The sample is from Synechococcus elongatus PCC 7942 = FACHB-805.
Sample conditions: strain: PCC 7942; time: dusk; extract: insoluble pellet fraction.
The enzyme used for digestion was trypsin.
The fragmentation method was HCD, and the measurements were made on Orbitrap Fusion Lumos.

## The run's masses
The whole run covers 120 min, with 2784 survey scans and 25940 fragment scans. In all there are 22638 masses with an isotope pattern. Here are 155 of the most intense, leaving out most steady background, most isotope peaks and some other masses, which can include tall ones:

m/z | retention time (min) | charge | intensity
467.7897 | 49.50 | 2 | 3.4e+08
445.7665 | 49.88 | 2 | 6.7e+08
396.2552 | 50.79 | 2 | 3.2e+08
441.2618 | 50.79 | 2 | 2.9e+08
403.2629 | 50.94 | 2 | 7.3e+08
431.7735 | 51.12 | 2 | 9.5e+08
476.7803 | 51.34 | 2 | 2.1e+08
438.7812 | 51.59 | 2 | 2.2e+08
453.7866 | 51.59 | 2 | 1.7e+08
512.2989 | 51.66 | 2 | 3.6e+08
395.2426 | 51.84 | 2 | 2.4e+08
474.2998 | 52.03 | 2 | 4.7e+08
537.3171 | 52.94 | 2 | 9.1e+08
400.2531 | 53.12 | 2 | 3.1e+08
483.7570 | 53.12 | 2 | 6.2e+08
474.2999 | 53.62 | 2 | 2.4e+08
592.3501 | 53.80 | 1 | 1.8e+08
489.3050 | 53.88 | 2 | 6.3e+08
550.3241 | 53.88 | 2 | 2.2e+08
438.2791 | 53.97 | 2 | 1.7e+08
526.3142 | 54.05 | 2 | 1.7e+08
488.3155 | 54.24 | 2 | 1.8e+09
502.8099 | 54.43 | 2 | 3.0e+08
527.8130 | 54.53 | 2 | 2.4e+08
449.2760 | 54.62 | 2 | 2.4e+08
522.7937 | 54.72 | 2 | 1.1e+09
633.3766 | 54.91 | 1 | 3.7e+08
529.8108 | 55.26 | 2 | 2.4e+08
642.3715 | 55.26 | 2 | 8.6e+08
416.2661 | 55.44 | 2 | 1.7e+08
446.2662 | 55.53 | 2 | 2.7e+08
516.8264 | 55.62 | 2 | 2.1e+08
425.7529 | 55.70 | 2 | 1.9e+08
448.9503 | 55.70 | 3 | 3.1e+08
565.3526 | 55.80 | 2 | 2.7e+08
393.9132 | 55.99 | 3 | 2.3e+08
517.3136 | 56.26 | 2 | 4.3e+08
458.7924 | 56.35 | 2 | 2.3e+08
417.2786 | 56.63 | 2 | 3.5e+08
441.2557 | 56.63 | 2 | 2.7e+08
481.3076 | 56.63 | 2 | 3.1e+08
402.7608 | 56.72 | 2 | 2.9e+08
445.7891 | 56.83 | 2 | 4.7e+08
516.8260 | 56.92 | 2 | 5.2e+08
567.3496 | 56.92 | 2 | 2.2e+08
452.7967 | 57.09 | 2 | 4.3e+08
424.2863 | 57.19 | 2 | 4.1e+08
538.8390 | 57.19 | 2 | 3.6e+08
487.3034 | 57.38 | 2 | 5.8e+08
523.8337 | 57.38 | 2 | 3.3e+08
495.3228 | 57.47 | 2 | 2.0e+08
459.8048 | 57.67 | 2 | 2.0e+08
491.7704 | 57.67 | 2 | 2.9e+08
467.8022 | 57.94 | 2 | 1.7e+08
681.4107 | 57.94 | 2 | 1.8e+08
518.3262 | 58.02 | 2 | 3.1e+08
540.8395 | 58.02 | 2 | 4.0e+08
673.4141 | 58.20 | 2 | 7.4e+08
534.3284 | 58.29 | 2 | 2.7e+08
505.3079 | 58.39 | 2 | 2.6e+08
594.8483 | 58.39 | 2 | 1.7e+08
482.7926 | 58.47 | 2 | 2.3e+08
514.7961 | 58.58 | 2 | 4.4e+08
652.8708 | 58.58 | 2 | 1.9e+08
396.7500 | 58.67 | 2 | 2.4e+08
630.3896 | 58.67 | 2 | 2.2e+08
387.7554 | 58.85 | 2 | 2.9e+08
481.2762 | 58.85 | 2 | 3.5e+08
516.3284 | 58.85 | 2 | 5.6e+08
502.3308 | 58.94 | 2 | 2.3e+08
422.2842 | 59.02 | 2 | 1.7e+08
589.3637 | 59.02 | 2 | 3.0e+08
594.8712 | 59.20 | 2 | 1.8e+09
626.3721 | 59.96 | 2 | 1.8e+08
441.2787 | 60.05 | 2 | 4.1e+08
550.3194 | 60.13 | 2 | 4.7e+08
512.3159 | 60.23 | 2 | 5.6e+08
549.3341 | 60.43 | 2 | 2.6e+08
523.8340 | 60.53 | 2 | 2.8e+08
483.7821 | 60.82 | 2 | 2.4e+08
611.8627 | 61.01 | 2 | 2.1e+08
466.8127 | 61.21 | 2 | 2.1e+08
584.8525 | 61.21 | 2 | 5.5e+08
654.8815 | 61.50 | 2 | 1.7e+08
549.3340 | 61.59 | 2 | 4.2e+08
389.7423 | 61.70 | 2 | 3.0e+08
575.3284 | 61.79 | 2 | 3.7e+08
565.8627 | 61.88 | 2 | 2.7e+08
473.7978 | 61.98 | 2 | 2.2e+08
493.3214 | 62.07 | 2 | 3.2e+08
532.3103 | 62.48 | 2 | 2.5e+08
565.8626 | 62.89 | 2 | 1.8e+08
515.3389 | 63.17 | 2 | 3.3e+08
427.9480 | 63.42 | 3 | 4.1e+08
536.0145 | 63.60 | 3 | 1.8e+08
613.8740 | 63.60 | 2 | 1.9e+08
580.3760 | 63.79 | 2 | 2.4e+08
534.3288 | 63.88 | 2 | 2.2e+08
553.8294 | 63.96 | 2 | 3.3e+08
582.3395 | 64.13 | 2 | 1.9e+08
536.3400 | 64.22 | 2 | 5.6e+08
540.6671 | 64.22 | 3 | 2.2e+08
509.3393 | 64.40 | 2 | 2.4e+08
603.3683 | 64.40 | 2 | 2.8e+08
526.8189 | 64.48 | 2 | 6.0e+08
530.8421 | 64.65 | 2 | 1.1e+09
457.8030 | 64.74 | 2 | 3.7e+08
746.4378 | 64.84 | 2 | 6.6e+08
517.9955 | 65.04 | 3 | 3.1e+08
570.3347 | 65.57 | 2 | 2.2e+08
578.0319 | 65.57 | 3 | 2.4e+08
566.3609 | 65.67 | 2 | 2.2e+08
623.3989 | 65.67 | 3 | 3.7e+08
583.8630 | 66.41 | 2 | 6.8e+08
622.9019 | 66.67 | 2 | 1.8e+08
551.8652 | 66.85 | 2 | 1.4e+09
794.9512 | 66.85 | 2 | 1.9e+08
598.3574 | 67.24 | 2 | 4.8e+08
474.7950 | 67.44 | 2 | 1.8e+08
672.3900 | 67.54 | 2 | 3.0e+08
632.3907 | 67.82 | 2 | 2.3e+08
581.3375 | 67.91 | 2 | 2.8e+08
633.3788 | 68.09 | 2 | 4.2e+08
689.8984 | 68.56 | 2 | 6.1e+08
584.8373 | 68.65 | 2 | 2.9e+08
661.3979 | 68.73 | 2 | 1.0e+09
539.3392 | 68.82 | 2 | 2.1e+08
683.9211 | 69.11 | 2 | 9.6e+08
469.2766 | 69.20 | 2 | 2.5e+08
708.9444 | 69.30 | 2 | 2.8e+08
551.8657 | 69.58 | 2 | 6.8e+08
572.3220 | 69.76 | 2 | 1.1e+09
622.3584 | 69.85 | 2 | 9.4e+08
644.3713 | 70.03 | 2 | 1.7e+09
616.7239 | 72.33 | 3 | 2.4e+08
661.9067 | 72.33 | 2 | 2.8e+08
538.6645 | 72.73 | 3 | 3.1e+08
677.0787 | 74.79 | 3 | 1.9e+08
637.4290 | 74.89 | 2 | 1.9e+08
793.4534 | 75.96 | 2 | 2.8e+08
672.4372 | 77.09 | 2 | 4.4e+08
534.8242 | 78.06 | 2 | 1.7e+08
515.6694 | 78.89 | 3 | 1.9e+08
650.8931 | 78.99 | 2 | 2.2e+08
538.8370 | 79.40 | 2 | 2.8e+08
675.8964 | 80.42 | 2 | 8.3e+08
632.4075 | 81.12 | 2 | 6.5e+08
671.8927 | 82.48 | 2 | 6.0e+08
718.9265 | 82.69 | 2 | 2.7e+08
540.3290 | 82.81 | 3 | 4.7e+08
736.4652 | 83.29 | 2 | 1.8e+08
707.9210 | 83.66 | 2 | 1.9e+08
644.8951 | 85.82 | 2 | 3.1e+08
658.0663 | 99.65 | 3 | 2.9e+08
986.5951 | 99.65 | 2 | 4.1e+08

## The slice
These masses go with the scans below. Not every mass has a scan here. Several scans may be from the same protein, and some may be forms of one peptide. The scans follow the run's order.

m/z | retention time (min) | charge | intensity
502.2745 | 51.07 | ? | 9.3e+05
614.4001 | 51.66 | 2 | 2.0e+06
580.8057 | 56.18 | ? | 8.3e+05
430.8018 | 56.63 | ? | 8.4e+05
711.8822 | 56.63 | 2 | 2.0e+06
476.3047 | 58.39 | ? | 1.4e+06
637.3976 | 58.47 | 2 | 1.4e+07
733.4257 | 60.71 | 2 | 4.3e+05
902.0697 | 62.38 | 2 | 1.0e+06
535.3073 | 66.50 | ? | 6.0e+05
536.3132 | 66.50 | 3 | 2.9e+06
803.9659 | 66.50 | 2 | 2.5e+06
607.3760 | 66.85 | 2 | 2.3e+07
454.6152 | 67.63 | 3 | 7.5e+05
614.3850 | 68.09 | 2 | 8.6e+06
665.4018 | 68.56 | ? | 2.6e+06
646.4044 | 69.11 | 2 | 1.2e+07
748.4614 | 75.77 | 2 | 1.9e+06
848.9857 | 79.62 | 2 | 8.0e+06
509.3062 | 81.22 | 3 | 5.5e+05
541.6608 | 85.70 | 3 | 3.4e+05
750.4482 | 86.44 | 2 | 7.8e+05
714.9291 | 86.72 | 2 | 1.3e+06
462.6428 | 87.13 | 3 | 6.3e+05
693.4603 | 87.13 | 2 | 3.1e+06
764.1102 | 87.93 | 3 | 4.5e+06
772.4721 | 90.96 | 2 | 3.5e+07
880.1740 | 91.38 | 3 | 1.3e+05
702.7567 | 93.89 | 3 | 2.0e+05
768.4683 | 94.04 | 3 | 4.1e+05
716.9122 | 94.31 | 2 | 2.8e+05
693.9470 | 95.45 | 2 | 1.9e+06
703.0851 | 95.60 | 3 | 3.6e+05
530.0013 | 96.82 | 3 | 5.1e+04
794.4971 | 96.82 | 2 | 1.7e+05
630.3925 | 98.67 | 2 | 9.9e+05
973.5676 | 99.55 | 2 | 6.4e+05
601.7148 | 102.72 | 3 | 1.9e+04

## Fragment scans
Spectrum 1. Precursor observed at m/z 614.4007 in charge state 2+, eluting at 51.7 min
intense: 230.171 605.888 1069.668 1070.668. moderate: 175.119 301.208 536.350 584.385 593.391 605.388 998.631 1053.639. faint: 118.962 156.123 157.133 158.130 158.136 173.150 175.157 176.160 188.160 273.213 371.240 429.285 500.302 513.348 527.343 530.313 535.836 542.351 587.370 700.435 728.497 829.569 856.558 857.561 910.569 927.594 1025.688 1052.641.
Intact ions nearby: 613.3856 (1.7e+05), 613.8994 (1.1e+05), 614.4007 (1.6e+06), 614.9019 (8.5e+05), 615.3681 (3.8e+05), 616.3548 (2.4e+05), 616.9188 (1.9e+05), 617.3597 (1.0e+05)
Proposed sequence: [+229.1629]-AAQK[+229.1629]PVR (secure)
Protein: Large ribosomal subunit protein uL24 (rplX, Q31L18)
Fragment ions: y1 175.119 | tag ion 230.171 | a1 273.213 | b1 301.208 | y3 371.240 | b4²⁺ 429.285 | b3 500.302 | b6²⁺ 527.343 | parent-NH3²⁺ 605.888 | y4 728.497 | a4 829.569 | y5 856.558 | b4 857.561 | y6-NH3 910.569 | y6 927.594

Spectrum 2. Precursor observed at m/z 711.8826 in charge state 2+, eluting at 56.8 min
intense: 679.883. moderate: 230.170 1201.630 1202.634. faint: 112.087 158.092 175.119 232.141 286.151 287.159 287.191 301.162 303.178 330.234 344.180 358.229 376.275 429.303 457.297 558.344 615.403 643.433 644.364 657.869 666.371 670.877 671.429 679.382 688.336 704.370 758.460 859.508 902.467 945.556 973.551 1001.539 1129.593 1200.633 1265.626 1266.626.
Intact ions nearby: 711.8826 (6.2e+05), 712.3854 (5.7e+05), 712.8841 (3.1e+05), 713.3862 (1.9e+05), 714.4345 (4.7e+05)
Proposed sequence: [+229.1629]-GAVTISTNM[+15.9949]AGR (secure)
Protein: Protein translocase subunit SecA (secA, Q55357)
Fragment ions: immonium R-NH3 112.087 | y1-NH3 158.092 | y1 175.119 | tag ion 230.170 | y2 232.141 | y3-NH3 286.151 | b1 287.191 | y3 303.178 | a2 330.234 | b2 358.229 | a3 429.303 | b3 457.297 | b4 558.344 | a5 643.433 | b5 671.429 | parent-CH4SO²⁺ 679.883 | y7-CH4SO 688.336 | b6 758.460 | b7 859.508 | y9-CH4SO 902.467 | a8 945.556 | b8 973.551 | y10-CH4SO 1001.539

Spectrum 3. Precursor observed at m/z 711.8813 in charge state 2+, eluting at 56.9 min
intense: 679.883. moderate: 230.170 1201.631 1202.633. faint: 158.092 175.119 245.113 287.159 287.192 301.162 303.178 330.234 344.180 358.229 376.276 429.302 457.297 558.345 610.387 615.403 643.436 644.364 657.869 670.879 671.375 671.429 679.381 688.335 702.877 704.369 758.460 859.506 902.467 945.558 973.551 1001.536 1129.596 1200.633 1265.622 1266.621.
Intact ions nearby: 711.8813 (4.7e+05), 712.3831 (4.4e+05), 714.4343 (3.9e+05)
The same precursor as scan 2 and at about the same time. Recurring here: scan 2's b3, b4, b5, b6, b7, b8, y1 and y3.
Proposed sequence: [+229.1629]-GAVTISTNM[+15.9949]AGR (secure)
Protein: Protein translocase subunit SecA (secA, Q55357)
Fragment ions: y1-NH3 158.092 | y1 175.119 | tag ion 230.170 | b1 287.192 | y3 303.178 | a2 330.234 | b2 358.229 | a3 429.302 | b3 457.297 | b4 558.345 | a5 643.436 | b5 671.429 | parent-CH4SO²⁺ 679.883 | y7-CH4SO 688.335 | parent-H2O²⁺ 702.877 | b6 758.460 | b7 859.506 | y9-CH4SO 902.467 | a8 945.558 | b8 973.551 | y10-CH4SO 1001.536

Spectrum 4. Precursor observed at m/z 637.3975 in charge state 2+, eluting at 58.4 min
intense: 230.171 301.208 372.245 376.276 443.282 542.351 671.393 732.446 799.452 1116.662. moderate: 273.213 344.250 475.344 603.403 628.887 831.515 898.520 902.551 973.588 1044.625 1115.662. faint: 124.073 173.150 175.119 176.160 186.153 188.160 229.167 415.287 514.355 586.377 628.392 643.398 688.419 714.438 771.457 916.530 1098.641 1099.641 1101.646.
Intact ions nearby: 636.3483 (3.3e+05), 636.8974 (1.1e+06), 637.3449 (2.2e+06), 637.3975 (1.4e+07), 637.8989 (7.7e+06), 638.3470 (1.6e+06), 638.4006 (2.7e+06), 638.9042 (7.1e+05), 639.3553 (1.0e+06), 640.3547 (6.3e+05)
Proposed sequence: [+229.1629]-AAAVEQVK[+229.1629] (secure)
Protein: Signal recognition particle receptor FtsY (ftsY, Q31KB7)
Fragment ions: tag ion 230.171 | a1 273.213 | b1 301.208 | a2 344.250 | b2 372.245 | y1 376.276 | a3 415.287 | b3 443.282 | y2 475.344 | a4 514.355 | b4 542.351 | y3-NH3 586.377 | y3 603.403 | parent-H2O²⁺ 628.392 | parent-NH3²⁺ 628.887 | a5 643.398 | b5 671.393 | y4-H2O 714.438 | y4 732.446 | a6 771.457 | b6 799.452 | y5 831.515 | b7 898.520 | y6 902.551 | y7 973.588

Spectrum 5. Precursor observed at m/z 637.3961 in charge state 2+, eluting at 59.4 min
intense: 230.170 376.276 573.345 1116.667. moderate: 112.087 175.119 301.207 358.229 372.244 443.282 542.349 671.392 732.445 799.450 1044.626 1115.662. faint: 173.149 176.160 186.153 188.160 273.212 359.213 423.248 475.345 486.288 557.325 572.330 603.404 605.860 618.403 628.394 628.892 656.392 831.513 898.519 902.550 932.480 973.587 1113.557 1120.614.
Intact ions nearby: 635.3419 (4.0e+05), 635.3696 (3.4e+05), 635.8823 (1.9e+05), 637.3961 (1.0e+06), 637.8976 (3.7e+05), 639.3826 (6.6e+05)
The same precursor as scan 4. Shared peaks include that scan's b7, y1, y2, y3, y4, y5, y6 and y7.
Proposed sequence: [+229.1629]-AAAVEQVK[+229.1629] (secure)
Protein: Signal recognition particle receptor FtsY (ftsY, Q31KB7)
Fragment ions: tag ion 230.170 | a1 273.212 | b1 301.207 | b2 372.244 | y1 376.276 | b3 443.282 | y2 475.345 | b4 542.349 | y3 603.404 | parent-H2O²⁺ 628.394 | parent-H2O²⁺ iso1 628.892 | b5 671.392 | y4 732.445 | b6 799.450 | y5 831.513 | b7 898.519 | y6 902.550 | y7 973.587

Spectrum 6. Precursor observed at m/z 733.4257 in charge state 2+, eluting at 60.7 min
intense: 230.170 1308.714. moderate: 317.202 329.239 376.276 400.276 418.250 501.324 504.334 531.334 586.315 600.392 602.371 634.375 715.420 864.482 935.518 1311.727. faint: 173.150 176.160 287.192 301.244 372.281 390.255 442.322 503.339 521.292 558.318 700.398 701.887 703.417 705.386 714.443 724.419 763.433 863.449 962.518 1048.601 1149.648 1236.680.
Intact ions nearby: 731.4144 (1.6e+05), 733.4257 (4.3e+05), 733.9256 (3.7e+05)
Proposed sequence: [+229.1629]-STLATC[+57.0215]VQK[+229.1629] (secure)
Protein: Probable phosphoketolase (Synpcc7942_2080, Q31LF9)
Fragment ions: tag ion 230.170 | b1 317.202 | y1 376.276 | a2 390.255 | b2 418.250 | a3 503.339 | y2 504.334 | b3 531.334 | b4 602.371 | b5 703.417 | parent-H2O²⁺ 724.419 | y4 763.433 | b6 863.449 | y5 864.482 | y6 935.518 | b7 962.518 | y7 1048.601 | y8 1149.648

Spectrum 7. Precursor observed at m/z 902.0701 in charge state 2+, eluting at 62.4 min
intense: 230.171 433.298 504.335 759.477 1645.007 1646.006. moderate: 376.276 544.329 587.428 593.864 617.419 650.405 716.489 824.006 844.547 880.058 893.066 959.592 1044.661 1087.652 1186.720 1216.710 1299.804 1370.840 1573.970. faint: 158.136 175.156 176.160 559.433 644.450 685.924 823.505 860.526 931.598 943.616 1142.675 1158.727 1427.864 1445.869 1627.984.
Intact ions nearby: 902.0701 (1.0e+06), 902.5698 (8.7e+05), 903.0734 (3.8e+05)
Proposed sequence: [+229.1629]-K[+229.1629]GDTVQVIAGK[+229.1629] (secure)
Protein: Large ribosomal subunit protein uL24 (rplX, Q31L18)
Fragment ions: tag ion 230.171 | y1 376.276 | y2 433.298 | y3 504.335 | b6²⁺ 544.329 | a1 559.433 | b1 587.428 | b7²⁺ 593.864 | y4 617.419 | b2 644.450 | b8²⁺ 650.405 | b9²⁺ 685.924 | y5 716.489 | b3 759.477 | y6 844.547 | b4 860.526 | parent-H2O²⁺ 893.066 | a5 931.598 | y7 943.616 | b5 959.592 | y8 1044.661 | b6 1087.652 | a7 1158.727 | b7 1186.720 | y10 1216.710 | b8 1299.804 | b9 1370.840 | b10 1427.864

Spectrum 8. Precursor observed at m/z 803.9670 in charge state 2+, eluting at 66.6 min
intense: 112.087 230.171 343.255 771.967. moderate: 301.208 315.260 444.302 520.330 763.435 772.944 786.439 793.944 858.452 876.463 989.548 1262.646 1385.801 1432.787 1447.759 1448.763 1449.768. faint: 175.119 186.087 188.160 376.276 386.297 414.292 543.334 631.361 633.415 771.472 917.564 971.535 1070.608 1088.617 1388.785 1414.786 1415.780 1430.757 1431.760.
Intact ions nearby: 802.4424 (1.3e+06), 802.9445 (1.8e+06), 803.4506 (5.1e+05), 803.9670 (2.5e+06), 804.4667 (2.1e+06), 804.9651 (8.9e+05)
Proposed sequence: [+229.1629]-AIEM[+15.9949]AGGVLGSK[+229.1629] (probable)
Protein: Fumarate hydratase class II (fumC, Q31PI2)
Fragment ions: tag ion 230.171 | b1 301.208 | y1 376.276 | a2 386.297 | b2 414.292 | y3 520.330 | b3 543.334 | y4 633.415 | parent-CH4SO²⁺ 771.967 | y8 917.564

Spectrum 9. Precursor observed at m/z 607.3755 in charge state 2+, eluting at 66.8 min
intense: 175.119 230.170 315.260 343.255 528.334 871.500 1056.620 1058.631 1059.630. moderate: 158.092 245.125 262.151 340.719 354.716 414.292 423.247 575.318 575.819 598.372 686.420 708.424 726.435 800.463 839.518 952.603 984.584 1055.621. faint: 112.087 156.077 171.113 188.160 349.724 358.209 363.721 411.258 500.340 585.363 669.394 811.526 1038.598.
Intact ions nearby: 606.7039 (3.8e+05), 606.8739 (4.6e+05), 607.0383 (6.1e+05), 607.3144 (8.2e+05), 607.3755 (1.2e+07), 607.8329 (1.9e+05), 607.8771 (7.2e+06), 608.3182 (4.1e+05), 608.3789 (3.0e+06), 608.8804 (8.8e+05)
Proposed sequence: [+229.1629]-IANPTLLSR (secure)
Protein: Probable phosphoketolase (Synpcc7942_2080, Q31LF9)
Fragment ions: immonium R-NH3 112.087 | y1-NH3 158.092 | y1 175.119 | tag ion 230.170 | y2-NH3 245.125 | y2 262.151 | a1 315.260 | b1 343.255 | y3-NH3 358.209 | b2 414.292 | a3 500.340 | b3 528.334 | parent-H2O²⁺ 598.372 | y6-NH3 669.394 | y6 686.420 | b5-H2O 708.424 | b5 726.435 | y7 800.463 | a6 811.526 | b6 839.518 | y8 871.500 | b7 952.603

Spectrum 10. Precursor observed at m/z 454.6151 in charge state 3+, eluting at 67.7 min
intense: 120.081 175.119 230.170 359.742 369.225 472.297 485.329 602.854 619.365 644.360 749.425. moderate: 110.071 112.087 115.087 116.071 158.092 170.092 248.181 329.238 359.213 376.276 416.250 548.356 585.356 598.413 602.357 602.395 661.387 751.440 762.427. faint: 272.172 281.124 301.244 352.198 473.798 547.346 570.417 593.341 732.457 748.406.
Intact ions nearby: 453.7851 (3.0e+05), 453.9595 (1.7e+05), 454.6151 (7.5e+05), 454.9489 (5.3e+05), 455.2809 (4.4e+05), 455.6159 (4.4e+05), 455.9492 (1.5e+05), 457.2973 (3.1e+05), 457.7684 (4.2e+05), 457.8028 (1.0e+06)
Proposed sequence: [+229.1629]-WLDVSK[+229.1629]R (probable)
Protein: Probable phosphoketolase (Synpcc7942_2080, Q31LF9)
Fragment ions: immonium R-NH3 112.087 | y1-NH3 158.092 | y1 175.119 | tag ion 230.170 | y4²⁺ 359.742 | b1 416.250 | y6²⁺ 473.798 | b6-H2O²⁺ 585.356 | b3 644.360

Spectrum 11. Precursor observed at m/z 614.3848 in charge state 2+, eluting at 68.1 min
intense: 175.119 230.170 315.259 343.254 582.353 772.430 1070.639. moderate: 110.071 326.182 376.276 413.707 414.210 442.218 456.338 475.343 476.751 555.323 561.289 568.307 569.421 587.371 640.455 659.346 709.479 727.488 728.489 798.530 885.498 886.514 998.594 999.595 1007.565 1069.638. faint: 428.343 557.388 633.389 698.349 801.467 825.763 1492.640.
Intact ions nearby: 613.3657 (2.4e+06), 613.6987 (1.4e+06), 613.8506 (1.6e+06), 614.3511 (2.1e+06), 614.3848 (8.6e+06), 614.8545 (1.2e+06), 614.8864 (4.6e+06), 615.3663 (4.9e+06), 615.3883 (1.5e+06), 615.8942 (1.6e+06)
Proposed sequence: [+229.1629]-LILASASPAR (secure)
Protein: Nucleoside triphosphate pyrophosphatase (Synpcc7942_0209, Q31RS8)
Fragment ions: y1 175.119 | tag ion 230.170 | a1 315.259 | y3-NH3 326.182 | b1 343.254 | a2 428.343 | b2 456.338 | b3 569.421 | b4 640.455 | y7 659.346 | b5-H2O 709.479 | b5 727.488 | y8 772.430 | b6 798.530

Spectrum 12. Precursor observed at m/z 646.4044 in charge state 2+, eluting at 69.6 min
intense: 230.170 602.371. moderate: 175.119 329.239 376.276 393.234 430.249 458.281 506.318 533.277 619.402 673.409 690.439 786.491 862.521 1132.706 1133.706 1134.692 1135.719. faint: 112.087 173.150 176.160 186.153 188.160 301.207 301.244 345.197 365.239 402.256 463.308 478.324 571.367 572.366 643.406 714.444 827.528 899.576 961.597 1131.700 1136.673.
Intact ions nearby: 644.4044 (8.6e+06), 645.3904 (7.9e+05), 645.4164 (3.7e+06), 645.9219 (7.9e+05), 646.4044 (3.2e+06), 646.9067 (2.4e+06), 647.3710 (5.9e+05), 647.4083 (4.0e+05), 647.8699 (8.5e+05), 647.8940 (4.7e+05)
Proposed sequence: [+229.1629]-YILAPEK[+229.1629] (secure)
Protein: Signal recognition particle receptor FtsY (ftsY, Q31KB7)
Fragment ions: tag ion 230.170 | a1 365.239 | y1 376.276 | b1 393.234 | a2 478.324 | b2 506.318 | y3 602.371 | b3 619.402 | y4 673.409 | b4 690.439 | y5 786.491 | y6 899.576

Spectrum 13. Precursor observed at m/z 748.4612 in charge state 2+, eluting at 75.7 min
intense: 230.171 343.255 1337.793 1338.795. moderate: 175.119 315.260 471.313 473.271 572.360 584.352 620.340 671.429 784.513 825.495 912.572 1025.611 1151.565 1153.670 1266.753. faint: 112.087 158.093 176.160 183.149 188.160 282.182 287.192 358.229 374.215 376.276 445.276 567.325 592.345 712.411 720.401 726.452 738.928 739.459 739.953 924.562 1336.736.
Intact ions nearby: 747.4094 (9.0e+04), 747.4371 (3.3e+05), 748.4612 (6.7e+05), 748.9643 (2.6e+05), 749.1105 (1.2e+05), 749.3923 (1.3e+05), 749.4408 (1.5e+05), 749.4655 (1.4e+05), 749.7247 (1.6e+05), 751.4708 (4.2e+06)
Proposed sequence: [+229.1629]-LQTVLQPIAAGR (secure)
Protein: histidine kinase (Synpcc7942_2242, Q31KZ7)
Fragment ions: immonium R-NH3 112.087 | y1-NH3 158.093 | y1 175.119 | tag ion 230.171 | int PIA 282.182 | a1 315.260 | b1 343.255 | y4 374.215 | b2 471.313 | y6-NH3 567.325 | b3 572.360 | y6 584.352 | b4 671.429 | y7 712.411 | parent-H2O²⁺ 739.459 | parent-NH3²⁺ 739.953 | b5 784.513 | y8 825.495 | b6 912.572 | y9 924.562 | y10 1025.611 | y11 1153.670

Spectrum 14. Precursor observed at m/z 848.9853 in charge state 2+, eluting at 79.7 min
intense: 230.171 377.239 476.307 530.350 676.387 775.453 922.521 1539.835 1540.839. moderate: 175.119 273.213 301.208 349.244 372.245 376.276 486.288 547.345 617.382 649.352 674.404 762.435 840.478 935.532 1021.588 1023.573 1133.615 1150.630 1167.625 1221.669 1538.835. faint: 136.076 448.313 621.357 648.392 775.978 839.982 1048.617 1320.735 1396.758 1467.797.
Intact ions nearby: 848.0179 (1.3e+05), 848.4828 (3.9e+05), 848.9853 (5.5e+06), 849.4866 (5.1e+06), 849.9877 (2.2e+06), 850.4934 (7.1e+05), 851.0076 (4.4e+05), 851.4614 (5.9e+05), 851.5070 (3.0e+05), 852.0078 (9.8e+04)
Proposed sequence: [+229.1629]-AANYLSVGQIYLR (secure)
Protein: Probable phosphoketolase (Synpcc7942_2080, Q31LF9)
Fragment ions: immonium Y 136.076 | y1 175.119 | tag ion 230.171 | a1 273.213 | b1 301.208 | b2 372.245 | b3 486.288 | a4 621.357 | b4 649.352 | b5 762.435 | parent-H2O²⁺ 839.982 | parent-NH3²⁺ 840.478 | y8 935.532 | y9 1048.617 | b9 1133.615 | y12 1396.758

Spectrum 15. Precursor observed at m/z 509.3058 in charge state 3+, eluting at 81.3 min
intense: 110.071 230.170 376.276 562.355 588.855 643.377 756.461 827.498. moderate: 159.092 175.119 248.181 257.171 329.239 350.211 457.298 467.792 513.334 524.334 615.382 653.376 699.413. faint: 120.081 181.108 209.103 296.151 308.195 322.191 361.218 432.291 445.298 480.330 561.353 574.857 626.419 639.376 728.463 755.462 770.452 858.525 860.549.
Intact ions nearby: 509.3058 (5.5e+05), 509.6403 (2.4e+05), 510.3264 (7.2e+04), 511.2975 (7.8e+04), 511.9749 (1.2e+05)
Proposed sequence: [+229.1629]-VAGWLAHWK[+229.1629] (secure)
Protein: Citrate synthase (Synpcc7942_0612, Q31QM5)
Fragment ions: immonium H 110.071 | immonium W 159.092 | int AH-CO 181.108 | int AH 209.103 | tag ion 230.170 | int LAH 322.191 | b1 329.239 | y3²⁺ 350.211 | y1 376.276 | b3 457.298 | y2 562.355 | a4 615.382 | b4 643.377 | y3 699.413 | a5 728.463 | b5 756.461 | y4 770.452 | b6 827.498

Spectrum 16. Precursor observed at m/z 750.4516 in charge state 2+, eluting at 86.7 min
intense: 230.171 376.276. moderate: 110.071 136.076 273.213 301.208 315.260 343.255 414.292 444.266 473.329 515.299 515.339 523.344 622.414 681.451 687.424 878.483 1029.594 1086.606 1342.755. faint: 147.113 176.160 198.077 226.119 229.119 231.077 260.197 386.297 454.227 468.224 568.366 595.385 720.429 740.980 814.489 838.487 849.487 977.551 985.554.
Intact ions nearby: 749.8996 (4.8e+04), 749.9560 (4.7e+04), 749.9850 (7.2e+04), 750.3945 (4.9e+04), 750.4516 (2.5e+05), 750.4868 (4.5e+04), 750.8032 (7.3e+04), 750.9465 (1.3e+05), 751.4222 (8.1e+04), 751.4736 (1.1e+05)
Proposed sequence: [+229.1629]-ALTFTDVFK[+229.1629] (probable)
Protein: Probable peptidase (Synpcc7942_2053, Q31LI6)
Fragment ions: tag ion 230.171 | a1 273.213 | b1 301.208 | y1 376.276 | a2 386.297 | b2 414.292 | b3 515.339 | y2 523.344 | y3 622.414 | y5 838.487 | b6 878.483 | b7 977.551 | y6 985.554 | y7 1086.606

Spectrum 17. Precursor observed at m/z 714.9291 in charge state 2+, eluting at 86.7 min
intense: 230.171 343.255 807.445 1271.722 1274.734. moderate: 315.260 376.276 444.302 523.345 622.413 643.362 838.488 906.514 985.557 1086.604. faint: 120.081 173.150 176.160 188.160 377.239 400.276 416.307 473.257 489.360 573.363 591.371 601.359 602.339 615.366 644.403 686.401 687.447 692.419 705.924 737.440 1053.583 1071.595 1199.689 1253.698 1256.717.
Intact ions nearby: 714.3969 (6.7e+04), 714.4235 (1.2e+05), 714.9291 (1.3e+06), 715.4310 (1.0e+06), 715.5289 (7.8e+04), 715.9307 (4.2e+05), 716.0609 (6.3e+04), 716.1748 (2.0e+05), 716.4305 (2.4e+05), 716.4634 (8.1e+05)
Against scan 16, this peptide measures about 71.05 Da lighter. The peaks in common include scan 16's y1, y2, y3, y5, y6 and y7. Moved by the same mass: scan 16's b2 to 343.255 (b1 here), b3 to 444.302 (b2 here), b6 to 807.445 (b5 here), b7 to 906.514 (b6 here).
Proposed sequence: [+229.1629]-LTFTDVFK[+229.1629] (secure)
Protein: Probable peptidase (Synpcc7942_2053, Q31LI6)
Fragment ions: immonium F 120.081 | tag ion 230.171 | a1 315.260 | b1 343.255 | y1 376.276 | a2 416.307 | b2 444.302 | y2 523.345 | b3-H2O 573.363 | b3 591.371 | y3 622.413 | b4 692.419 | parent-H2O²⁺ 705.924 | y4 737.440 | b5 807.445 | y5 838.488 | b6 906.514 | y6 985.557 | b7 1053.583 | y7 1086.604

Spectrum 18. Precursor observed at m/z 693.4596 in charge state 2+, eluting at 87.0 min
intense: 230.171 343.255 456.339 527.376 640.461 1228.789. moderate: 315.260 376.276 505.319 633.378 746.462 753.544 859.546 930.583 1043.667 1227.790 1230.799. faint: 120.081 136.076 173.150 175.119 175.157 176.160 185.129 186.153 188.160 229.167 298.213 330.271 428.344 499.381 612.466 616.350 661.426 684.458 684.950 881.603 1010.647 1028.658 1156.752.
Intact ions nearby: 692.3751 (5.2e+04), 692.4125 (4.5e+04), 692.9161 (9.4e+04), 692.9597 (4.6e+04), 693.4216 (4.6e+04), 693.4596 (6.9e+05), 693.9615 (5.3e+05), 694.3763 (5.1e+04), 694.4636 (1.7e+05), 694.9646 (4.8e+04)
Proposed sequence: [+229.1629]-LIALLQEK[+229.1629] (secure)
Protein: Type I restriction-modification (Synpcc7942_1064, Q31PC5)
Fragment ions: int IA 185.129 | tag ion 230.171 | int IAL 298.213 | a1 315.260 | b1 343.255 | y1 376.276 | a2 428.344 | b2 456.339 | a3 499.381 | y2 505.319 | b3 527.376 | a4 612.466 | y3-NH3 616.350 | y3 633.378 | b4 640.461 | parent-H2O²⁺ 684.458 | parent-NH3²⁺ 684.950 | y4 746.462 | b5 753.544 | y5 859.546 | b6 881.603 | y6 930.583 | b7 1010.647 | y7 1043.667

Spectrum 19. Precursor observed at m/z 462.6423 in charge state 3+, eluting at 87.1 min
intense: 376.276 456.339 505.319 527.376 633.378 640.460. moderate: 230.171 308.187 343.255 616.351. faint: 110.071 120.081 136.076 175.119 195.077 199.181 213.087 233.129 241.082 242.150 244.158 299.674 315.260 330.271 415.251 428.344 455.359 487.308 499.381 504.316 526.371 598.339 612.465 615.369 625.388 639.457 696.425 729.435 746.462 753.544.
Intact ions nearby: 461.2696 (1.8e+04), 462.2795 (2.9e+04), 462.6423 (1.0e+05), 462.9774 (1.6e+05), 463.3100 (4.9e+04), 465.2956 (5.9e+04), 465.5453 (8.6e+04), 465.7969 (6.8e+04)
Same neutral mass as scan 18, in a different charge state and at about the same time. Shared peaks include scan 18's b2, b3, b4, b5, y1, y2, y3 and y4.
Proposed sequence: [+229.1629]-LIALLQEK[+229.1629] (secure)
Protein: Type I restriction-modification (Synpcc7942_1064, Q31PC5)
Fragment ions: tag ion 230.171 | int LQ 242.150 | y2-H2O²⁺ 244.158 | y3-H2O²⁺ 308.187 | a1 315.260 | b1 343.255 | y1 376.276 | a2 428.344 | b2 456.339 | y2-H2O 487.308 | a3 499.381 | y2 505.319 | b3 527.376 | a4 612.465 | y3-H2O 615.369 | y3-NH3 616.351 | y3 633.378 | b4 640.460 | y4-NH3 729.435 | y4 746.462 | b5 753.544

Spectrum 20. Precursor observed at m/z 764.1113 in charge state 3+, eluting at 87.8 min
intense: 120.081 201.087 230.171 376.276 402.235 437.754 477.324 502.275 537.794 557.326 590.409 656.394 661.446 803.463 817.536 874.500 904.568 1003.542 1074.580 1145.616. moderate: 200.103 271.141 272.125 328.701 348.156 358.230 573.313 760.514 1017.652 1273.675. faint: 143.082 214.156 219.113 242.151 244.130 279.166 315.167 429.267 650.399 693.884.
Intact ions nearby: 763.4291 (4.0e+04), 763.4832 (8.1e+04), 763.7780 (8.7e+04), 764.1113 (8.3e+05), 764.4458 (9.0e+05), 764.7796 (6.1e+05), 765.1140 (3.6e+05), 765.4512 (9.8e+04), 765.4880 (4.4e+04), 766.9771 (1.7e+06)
Proposed sequence: [+229.1629]-QAQVFAEAAQLSGVALTK[+229.1629] (secure)
Protein: Signal recognition particle receptor FtsY (ftsY, Q31KB7)
Fragment ions: immonium F 120.081 | int AA 143.082 | int AQ 200.103 | int AE 201.087 | int QL-CO 214.156 | int FA 219.113 | tag ion 230.171 | int QL 242.151 | int SGV 244.130 | int AAQ 271.141 | int AEA 272.125 | int SGVA 315.167 | int FAE 348.156 | b1 358.230 | y1 376.276 | b2 429.267 | y2 477.324 | b3 557.326 | y3 590.409 | b4 656.394 | y4 661.446 | y5 760.514 | b5 803.463 | y6 817.536 | b6 874.500 | y7 904.568 | b7 1003.542 | y8 1017.652 | b8 1074.580 | b9 1145.616 | b10 1273.675

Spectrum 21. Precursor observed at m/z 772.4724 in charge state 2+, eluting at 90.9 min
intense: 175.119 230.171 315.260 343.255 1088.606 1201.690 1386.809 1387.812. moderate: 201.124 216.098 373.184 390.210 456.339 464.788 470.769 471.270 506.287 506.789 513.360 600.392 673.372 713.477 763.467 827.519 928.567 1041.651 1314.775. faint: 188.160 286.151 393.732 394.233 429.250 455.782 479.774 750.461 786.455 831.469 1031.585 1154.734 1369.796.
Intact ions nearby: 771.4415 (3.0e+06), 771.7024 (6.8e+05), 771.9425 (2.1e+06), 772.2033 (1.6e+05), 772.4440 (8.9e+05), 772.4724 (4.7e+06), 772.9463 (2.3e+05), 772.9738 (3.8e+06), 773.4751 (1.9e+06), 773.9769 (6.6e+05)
Proposed sequence: [+229.1629]-LLGSLNTLLSQR (secure)
Protein: Glutathione S-transferase (Synpcc7942_1256, Q31NT3)
Fragment ions: y1 175.119 | int SL 201.124 | int NT 216.098 | tag ion 230.171 | y2-NH3 286.151 | a1 315.260 | b1 343.255 | y3-NH3 373.184 | y3 390.210 | b2 456.339 | b3 513.360 | b4 600.392 | b5 713.477 | parent-H2O²⁺ 763.467 | b6 827.519 | y7 831.469 | b7 928.567 | y9 1031.585 | b8 1041.651 | y10 1088.606 | b9 1154.734 | y11 1201.690

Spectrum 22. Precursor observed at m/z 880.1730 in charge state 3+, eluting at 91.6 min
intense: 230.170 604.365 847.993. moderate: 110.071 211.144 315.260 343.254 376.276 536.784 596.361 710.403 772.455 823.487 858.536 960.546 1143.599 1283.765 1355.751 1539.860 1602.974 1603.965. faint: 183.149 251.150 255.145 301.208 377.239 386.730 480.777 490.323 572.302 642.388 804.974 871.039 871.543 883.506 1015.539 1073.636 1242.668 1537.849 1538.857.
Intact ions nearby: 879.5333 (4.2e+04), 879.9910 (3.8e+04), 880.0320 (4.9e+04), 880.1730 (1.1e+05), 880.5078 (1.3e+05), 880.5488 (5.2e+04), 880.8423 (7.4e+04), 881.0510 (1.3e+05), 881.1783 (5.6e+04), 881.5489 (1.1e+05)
Proposed sequence: [+229.1629]-FLNPAQDGAVLPILHLNGYK[+229.1629] (secure)
Protein: Probable phosphoketolase (Synpcc7942_2080, Q31LF9)
Fragment ions: immonium H 110.071 | int LP-CO 183.149 | int LP 211.144 | tag ion 230.170 | int LH 251.150 | y1 376.276 | b1 377.239 | y6²⁺ 480.777 | b2 490.323 | y3 596.361 | b3 604.365 | y9²⁺ 642.388 | y4 710.403 | b5 772.455 | y5 823.487 | y6 960.546 | b7 1015.539 | y7 1073.636 | b9 1143.599 | b10 1242.668 | y9 1283.765 | b11 1355.751

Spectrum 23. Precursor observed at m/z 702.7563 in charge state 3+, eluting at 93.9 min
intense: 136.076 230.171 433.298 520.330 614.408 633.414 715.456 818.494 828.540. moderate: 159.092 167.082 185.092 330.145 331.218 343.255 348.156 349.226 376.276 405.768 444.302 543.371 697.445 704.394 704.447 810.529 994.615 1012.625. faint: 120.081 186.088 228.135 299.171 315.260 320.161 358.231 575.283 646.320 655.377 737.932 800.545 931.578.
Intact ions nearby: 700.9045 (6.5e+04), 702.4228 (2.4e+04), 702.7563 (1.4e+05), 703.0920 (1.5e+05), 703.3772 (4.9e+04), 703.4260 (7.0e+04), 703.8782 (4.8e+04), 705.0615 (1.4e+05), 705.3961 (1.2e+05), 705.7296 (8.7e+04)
Proposed sequence: [+229.1629]-TLVATLPSYLNALSGK[+229.1629] (secure)
Protein: Protein translocase subunit SecA (secA, Q55357)
Fragment ions: immonium Y 136.076 | int PS-H2O 167.082 | int PS 185.092 | int NA 186.088 | int LN 228.135 | tag ion 230.171 | int LNA 299.171 | int PSY-H2O 330.145 | b1 331.218 | int PSY 348.156 | y1 376.276 | y2 433.298 | b2 444.302 | y3 520.330 | b3 543.371 | int PSYLN 575.283 | b4 614.408 | y4 633.414 | int PSYLNA 646.320 | b5-H2O 697.445 | y5 704.447 | b5 715.456 | y12-H2O²⁺ 737.932 | a6 800.545 | b6-H2O 810.529 | y6 818.494 | b6 828.540 | y7 931.578 | b8-H2O 994.615 | b8 1012.625

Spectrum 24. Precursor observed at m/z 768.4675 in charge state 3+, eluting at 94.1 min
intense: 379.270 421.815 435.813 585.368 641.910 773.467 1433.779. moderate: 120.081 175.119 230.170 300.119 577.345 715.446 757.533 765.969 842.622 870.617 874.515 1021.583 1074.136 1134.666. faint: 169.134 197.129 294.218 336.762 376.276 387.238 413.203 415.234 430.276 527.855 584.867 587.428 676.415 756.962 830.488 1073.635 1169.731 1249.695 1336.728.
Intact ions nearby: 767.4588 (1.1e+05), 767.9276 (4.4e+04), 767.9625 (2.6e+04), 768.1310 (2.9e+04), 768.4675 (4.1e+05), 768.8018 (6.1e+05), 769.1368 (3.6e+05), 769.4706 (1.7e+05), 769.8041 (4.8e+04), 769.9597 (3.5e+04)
Proposed sequence: [+229.1629]-K[+229.1629]LGIPSDLFTPVFAIAR (secure)
Protein: Citrate synthase (Synpcc7942_0612, Q31QM5)
Fragment ions: immonium F 120.081 | int PV-CO 169.134 | y1 175.119 | int PV 197.129 | tag ion 230.170 | b1²⁺ 294.218 | int PSD 300.119 | b3²⁺ 379.270 | y7²⁺ 387.238 | int IPSD 413.203 | int PVFA 415.234 | y4 430.276 | b4²⁺ 435.813 | b6²⁺ 527.855 | y5 577.345 | b7²⁺ 585.368 | b1 587.428 | b8²⁺ 641.910 | y6 676.415 | b9²⁺ 715.446 | b10-H2O²⁺ 756.962 | b3 757.533 | b10²⁺ 765.969 | y7 773.467 | a4 842.622 | b4 870.617 | y8 874.515 | y9 1021.583 | y10 1134.666 | b7 1169.731 | y11 1249.695 | y12 1336.728 | y13 1433.779

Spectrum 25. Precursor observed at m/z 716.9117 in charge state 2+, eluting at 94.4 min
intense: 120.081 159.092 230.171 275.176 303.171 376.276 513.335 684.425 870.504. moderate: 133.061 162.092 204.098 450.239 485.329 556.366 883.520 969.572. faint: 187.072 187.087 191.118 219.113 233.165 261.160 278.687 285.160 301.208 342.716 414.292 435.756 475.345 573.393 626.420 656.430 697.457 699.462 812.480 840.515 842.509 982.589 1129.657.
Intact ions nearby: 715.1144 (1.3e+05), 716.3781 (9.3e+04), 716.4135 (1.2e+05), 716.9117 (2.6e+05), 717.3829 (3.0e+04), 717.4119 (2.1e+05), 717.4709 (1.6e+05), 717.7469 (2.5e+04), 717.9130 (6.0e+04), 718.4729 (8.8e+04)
Proposed sequence: [+229.1629]-AIAAQWVLFAN (secure)
Protein: Glutathione S-transferase (Synpcc7942_1256, Q31NT3)
Fragment ions: immonium F 120.081 | y1 133.061 | immonium W 159.092 | y2-NH3 187.072 | int FA-CO 191.118 | y2 204.098 | int FA 219.113 | tag ion 230.171 | int LF-CO 233.165 | int LF 261.160 | b1 301.208 | b2 414.292 | b3 485.329 | b4 556.366 | a5 656.430 | b5 684.425 | a6 842.509 | b6 870.504 | b7 969.572

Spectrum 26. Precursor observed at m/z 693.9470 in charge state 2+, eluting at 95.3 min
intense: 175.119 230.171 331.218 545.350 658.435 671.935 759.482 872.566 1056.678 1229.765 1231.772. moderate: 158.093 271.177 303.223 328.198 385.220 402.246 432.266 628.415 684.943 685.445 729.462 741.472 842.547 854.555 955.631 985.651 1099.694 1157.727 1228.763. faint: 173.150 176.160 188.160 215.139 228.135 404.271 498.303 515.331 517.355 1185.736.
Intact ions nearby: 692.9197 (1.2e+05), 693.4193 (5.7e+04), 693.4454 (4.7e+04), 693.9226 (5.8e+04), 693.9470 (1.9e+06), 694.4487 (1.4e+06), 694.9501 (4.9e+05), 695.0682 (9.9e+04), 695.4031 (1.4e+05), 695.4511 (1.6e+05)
Proposed sequence: [+229.1629]-TTLLTLIGGLR (secure)
Protein: ATPase (Synpcc7942_0564, Q31QS3)
Fragment ions: y1-NH3 158.093 | y1 175.119 | int TL 215.139 | int IGG 228.135 | tag ion 230.171 | y2-NH3 271.177 | a1 303.223 | y3-NH3 328.198 | b1 331.218 | y4-NH3 385.220 | y4 402.246 | a2 404.271 | b2 432.266 | y5-NH3 498.303 | y5 515.331 | a3 517.355 | b3 545.350 | y6 628.415 | b4 658.435 | parent-H2O²⁺ 684.943 | parent-H2O²⁺ iso1 685.445 | y7 729.462 | b5-H2O 741.472 | b5 759.482 | y8 842.547 | b6-H2O 854.555 | b6 872.566 | y9 955.631 | b7 985.651 | y10 1056.678 | b9 1099.694

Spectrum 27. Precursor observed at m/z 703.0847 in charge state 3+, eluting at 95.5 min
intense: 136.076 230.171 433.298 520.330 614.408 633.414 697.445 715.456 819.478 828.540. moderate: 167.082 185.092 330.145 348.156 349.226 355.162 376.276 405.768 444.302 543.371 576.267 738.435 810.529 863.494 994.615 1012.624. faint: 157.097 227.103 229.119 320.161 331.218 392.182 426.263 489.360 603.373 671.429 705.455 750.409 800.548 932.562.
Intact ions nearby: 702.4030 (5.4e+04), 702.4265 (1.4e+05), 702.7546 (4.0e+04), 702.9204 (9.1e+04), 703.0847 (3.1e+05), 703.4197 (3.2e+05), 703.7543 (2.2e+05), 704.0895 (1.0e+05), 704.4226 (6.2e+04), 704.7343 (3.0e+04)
Relative to scan 23, this peptide measures about 0.99 Da heavier. Recurring here: scan 23's b4, b5, b6, b8, y1, y2, y3 and y4. Shifted by that mass: scan 23's y6 to 819.478, y7 to 932.562.
Proposed sequence: [+229.1629]-TLVATLPSYLN[+0.9840]ALSGK[+229.1629] (probable)
Protein: Protein translocase subunit SecA (secA, Q55357)
Fragment ions: immonium Y 136.076 | int PS-CO 157.097 | int PS-H2O 167.082 | int PS 185.092 | int LN[+0.9840] 229.119 | tag ion 230.171 | int PSY-H2O 330.145 | b1 331.218 | int PSY 348.156 | y1 376.276 | int YLN[+0.9840] 392.182 | y2 433.298 | b2 444.302 | y3 520.330 | b3 543.371 | int PSYLN[+0.9840] 576.267 | b4 614.408 | y4 633.414 | b5-H2O 697.445 | b5 715.456 | a6 800.548 | b6-H2O 810.529 | y6 819.478 | b6 828.540 | y7 932.562 | b8-H2O 994.615 | b8 1012.624

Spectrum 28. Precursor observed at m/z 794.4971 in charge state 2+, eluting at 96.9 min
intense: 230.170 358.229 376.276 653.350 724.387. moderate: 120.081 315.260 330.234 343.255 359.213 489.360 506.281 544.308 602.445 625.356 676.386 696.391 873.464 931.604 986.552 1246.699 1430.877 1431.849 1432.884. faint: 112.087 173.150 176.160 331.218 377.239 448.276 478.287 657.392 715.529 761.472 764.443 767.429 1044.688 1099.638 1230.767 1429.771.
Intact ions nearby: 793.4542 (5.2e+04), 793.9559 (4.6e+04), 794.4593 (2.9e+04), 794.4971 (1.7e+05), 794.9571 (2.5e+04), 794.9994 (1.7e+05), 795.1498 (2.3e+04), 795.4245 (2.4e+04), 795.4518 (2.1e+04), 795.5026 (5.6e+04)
Proposed sequence: [+229.1629]-QWLSELLLK[+229.1629] (secure)
Protein: Uncharacterized protein (Synpcc7942_1818, Q31M71)
Fragment ions: tag ion 230.170 | a1 330.234 | b1 358.229 | y1 376.276 | y2 489.360 | b2 544.308 | y3 602.445 | b3 657.392 | y4 715.529 | b5 873.464 | y6 931.604 | b6 986.552 | y7 1044.688 | b7 1099.638 | y8 1230.767

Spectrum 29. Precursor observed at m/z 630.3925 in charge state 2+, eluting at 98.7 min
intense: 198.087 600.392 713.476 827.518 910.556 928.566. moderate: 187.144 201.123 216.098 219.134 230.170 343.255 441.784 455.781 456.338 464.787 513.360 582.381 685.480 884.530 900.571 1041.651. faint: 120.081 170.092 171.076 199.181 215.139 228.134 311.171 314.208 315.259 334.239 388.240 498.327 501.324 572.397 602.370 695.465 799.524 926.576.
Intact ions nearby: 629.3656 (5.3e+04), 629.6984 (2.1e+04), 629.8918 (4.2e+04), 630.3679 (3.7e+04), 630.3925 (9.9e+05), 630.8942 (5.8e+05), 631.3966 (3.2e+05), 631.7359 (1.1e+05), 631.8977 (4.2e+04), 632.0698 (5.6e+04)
Relative to scan 21, this peptide measures about 284.16 Da lighter. Recurring here: scan 21's b1, b2, b3, b4, b5, b6, b7 and b8.
Proposed sequence: [+229.1629]-LLGSLNTLLS (secure)
Protein: Glutathione S-transferase (Synpcc7942_1256, Q31NT3)
Fragment ions: int TL-CO 187.144 | int NT-H2O 198.087 | y2-H2O 201.123 | int TL 215.139 | int NT 216.098 | y2 219.134 | int LN 228.134 | tag ion 230.170 | y3-H2O 314.208 | a1 315.259 | b1 343.255 | b2 456.338 | b3 513.360 | a4 572.397 | b4-H2O 582.381 | b4 600.392 | a5 685.480 | b5-H2O 695.465 | b5 713.476 | a6 799.524 | b6 827.518 | a7 900.571 | b7-H2O 910.556 | b7 928.566 | b8 1041.651

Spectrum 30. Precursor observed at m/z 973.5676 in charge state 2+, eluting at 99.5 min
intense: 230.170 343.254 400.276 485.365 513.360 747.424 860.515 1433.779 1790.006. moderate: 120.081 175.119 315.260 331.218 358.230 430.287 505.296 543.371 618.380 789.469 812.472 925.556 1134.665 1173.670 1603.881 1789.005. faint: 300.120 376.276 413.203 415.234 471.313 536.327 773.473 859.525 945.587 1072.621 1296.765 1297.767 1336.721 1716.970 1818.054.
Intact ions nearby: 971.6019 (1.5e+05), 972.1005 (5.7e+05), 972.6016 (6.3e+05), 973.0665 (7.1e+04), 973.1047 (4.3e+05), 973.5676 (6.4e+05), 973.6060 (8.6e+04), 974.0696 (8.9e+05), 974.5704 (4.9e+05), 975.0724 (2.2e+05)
Against scan 24, this peptide measures about 357.26 Da lighter. The peaks in common include scan 24's y1, y7, y10, y12 and y13. Moved by the same mass: that scan's b3 to 400.276 (b2 here), b4 to 513.360 (b3 here), b7 to 812.472 (b6 here).
Proposed sequence: [+229.1629]-LGIPSDLFTPVFAIAR (secure)
Protein: Citrate synthase (Synpcc7942_0612, Q31QM5)
Fragment ions: immonium F 120.081 | y1 175.119 | tag ion 230.170 | int PSD 300.120 | a1 315.260 | b1 343.254 | b2 400.276 | int IPSD 413.203 | int PVFA 415.234 | a3 485.365 | b3 513.360 | y7 773.473 | b6 812.472 | b7 925.556 | b8 1072.621 | y10 1134.665 | b9 1173.670 | y12 1336.721 | y13 1433.779 | y15 1603.881

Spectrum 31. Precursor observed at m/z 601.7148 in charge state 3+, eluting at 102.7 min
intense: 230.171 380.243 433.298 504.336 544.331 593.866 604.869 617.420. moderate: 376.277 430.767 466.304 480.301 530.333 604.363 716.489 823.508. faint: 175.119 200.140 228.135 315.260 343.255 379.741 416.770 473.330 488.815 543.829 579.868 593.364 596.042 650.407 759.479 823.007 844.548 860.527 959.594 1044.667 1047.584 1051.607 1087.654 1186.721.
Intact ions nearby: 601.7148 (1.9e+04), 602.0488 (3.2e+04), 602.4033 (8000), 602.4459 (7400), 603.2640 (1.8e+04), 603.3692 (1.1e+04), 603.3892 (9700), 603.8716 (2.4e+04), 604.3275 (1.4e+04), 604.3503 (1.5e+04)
The same neutral mass as scan 7, in a different charge state, but 40 min later. Shared peaks include scan 7's b8²⁺, y1, y2, y3, y4, y5, y6 and y8.
Proposed sequence: [+229.1629]-K[+229.1629]GDTVQVIAGK[+229.1629] (secure)
Protein: Large ribosomal subunit protein uL24 (rplX, Q31L18)
Fragment ions: int VQ-CO 200.140 | int VQ 228.135 | tag ion 230.171 | y1 376.277 | b3²⁺ 380.243 | b4²⁺ 430.767 | y2 433.298 | b5²⁺ 480.301 | y3 504.336 | b6²⁺ 544.331 | b7²⁺ 593.866 | parent-NH3³⁺ 596.042 | y4 617.420 | b8²⁺ 650.407 | y5 716.489 | b3 759.479 | y6 844.548 | b4 860.527 | b5 959.594 | y8 1044.667 | b6 1087.654 | b7 1186.721

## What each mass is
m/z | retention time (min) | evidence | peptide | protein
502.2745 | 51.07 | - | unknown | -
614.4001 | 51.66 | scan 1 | [+229.1629]-AAQK[+229.1629]PVR | rplX
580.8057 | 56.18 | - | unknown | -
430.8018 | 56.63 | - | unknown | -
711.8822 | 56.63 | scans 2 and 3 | [+229.1629]-GAVTISTNM[+15.9949]AGR | secA
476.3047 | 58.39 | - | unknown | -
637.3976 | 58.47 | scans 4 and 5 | [+229.1629]-AAAVEQVK[+229.1629] | ftsY
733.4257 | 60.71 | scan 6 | [+229.1629]-STLATC[+57.0215]VQK[+229.1629] | Synpcc7942_2080
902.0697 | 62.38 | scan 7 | [+229.1629]-K[+229.1629]GDTVQVIAGK[+229.1629] | rplX
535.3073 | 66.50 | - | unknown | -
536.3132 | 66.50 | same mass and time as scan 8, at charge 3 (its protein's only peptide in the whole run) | [+229.1629]-AIEM[+15.9949]AGGVLGSK[+229.1629] | fumC (rests on one peptide)
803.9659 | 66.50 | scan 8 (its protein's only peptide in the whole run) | [+229.1629]-AIEM[+15.9949]AGGVLGSK[+229.1629] | fumC (rests on one peptide)
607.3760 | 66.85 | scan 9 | [+229.1629]-IANPTLLSR | Synpcc7942_2080
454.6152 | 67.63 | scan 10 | [+229.1629]-WLDVSK[+229.1629]R | Synpcc7942_2080
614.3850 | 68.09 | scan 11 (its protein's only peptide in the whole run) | [+229.1629]-LILASASPAR | Synpcc7942_0209 (rests on one peptide)
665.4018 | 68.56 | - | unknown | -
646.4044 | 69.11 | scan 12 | [+229.1629]-YILAPEK[+229.1629] | ftsY
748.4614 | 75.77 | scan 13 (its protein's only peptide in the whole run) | [+229.1629]-LQTVLQPIAAGR | histidine kinase (Q31KZ7) (rests on one peptide)
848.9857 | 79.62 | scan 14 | [+229.1629]-AANYLSVGQIYLR | Synpcc7942_2080
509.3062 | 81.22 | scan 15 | [+229.1629]-VAGWLAHWK[+229.1629] | Citrate synthase (Q31QM5)
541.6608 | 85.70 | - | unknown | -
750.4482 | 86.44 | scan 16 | [+229.1629]-ALTFTDVFK[+229.1629] | Probable peptidase (Q31LI6)
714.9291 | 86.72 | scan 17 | [+229.1629]-LTFTDVFK[+229.1629] | Probable peptidase (Q31LI6)
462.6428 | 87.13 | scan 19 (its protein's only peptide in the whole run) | [+229.1629]-LIALLQEK[+229.1629] | Type I restriction-modification (Q31PC5) (rests on one peptide)
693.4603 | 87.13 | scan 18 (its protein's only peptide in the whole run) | [+229.1629]-LIALLQEK[+229.1629] | Type I restriction-modification (Q31PC5) (rests on one peptide)
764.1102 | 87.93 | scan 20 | [+229.1629]-QAQVFAEAAQLSGVALTK[+229.1629] | ftsY
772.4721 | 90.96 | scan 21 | [+229.1629]-LLGSLNTLLSQR | Glutathione S-transferase (Q31NT3)
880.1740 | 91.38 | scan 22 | [+229.1629]-FLNPAQDGAVLPILHLNGYK[+229.1629] | Synpcc7942_2080
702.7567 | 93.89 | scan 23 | [+229.1629]-TLVATLPSYLNALSGK[+229.1629] | secA
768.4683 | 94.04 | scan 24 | [+229.1629]-K[+229.1629]LGIPSDLFTPVFAIAR | Citrate synthase (Q31QM5)
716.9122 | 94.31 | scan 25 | [+229.1629]-AIAAQWVLFAN | Glutathione S-transferase (Q31NT3)
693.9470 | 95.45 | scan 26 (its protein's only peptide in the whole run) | [+229.1629]-TTLLTLIGGLR | ATPase (Q31QS3) (rests on one peptide)
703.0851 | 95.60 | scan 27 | [+229.1629]-TLVATLPSYLN[+0.9840]ALSGK[+229.1629] | secA
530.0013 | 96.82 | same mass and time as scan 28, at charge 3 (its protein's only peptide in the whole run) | [+229.1629]-QWLSELLLK[+229.1629] | Uncharacterized protein (Q31M71) (rests on one peptide)
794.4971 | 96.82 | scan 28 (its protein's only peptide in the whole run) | [+229.1629]-QWLSELLLK[+229.1629] | Uncharacterized protein (Q31M71) (rests on one peptide)
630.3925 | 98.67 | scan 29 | [+229.1629]-LLGSLNTLLS | Glutathione S-transferase (Q31NT3)
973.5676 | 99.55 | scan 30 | [+229.1629]-LGIPSDLFTPVFAIAR | Citrate synthase (Q31QM5)
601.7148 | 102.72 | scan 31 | [+229.1629]-K[+229.1629]GDTVQVIAGK[+229.1629] | rplX

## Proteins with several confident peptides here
- Scans 1, 7 and 31: 2 peptides of Large ribosomal subunit protein uL24 (rplX, Q31L18). These scans cover residues 2-8 and 15-25 of its 113 residues.
- Scans 2, 3, 23 and 27: 2 peptides of Protein translocase subunit SecA (secA, Q55357). These scans cover residues 113-128 and 495-506 of its 948 residues.
- Scans 4, 5, 12 and 20: 3 peptides of Signal recognition particle receptor FtsY (ftsY, Q31KB7). These scans cover residues 306-312, 356-363 and 453-470 of its 518 residues.
- Scans 6, 9, 10, 14 and 22: 5 peptides of Probable phosphoketolase (Synpcc7942_2080, Q31LF9). These scans cover residues 27-39, 195-223, 257-265 and 509-515 of its 796 residues.
- Scans 15, 24 and 30: 3 peptides of Citrate synthase (Synpcc7942_0612, Q31QM5). These scans cover residues 325-350 of its 386 residues.
- Scans 16 and 17: 2 peptides of Probable peptidase (Synpcc7942_2053, Q31LI6). These scans cover residues 497-505 of its 643 residues.
- Scans 21, 25 and 29: 3 peptides of Glutathione S-transferase (Synpcc7942_1256, Q31NT3). These scans cover residues 86-96 and 116-127 of its 184 residues.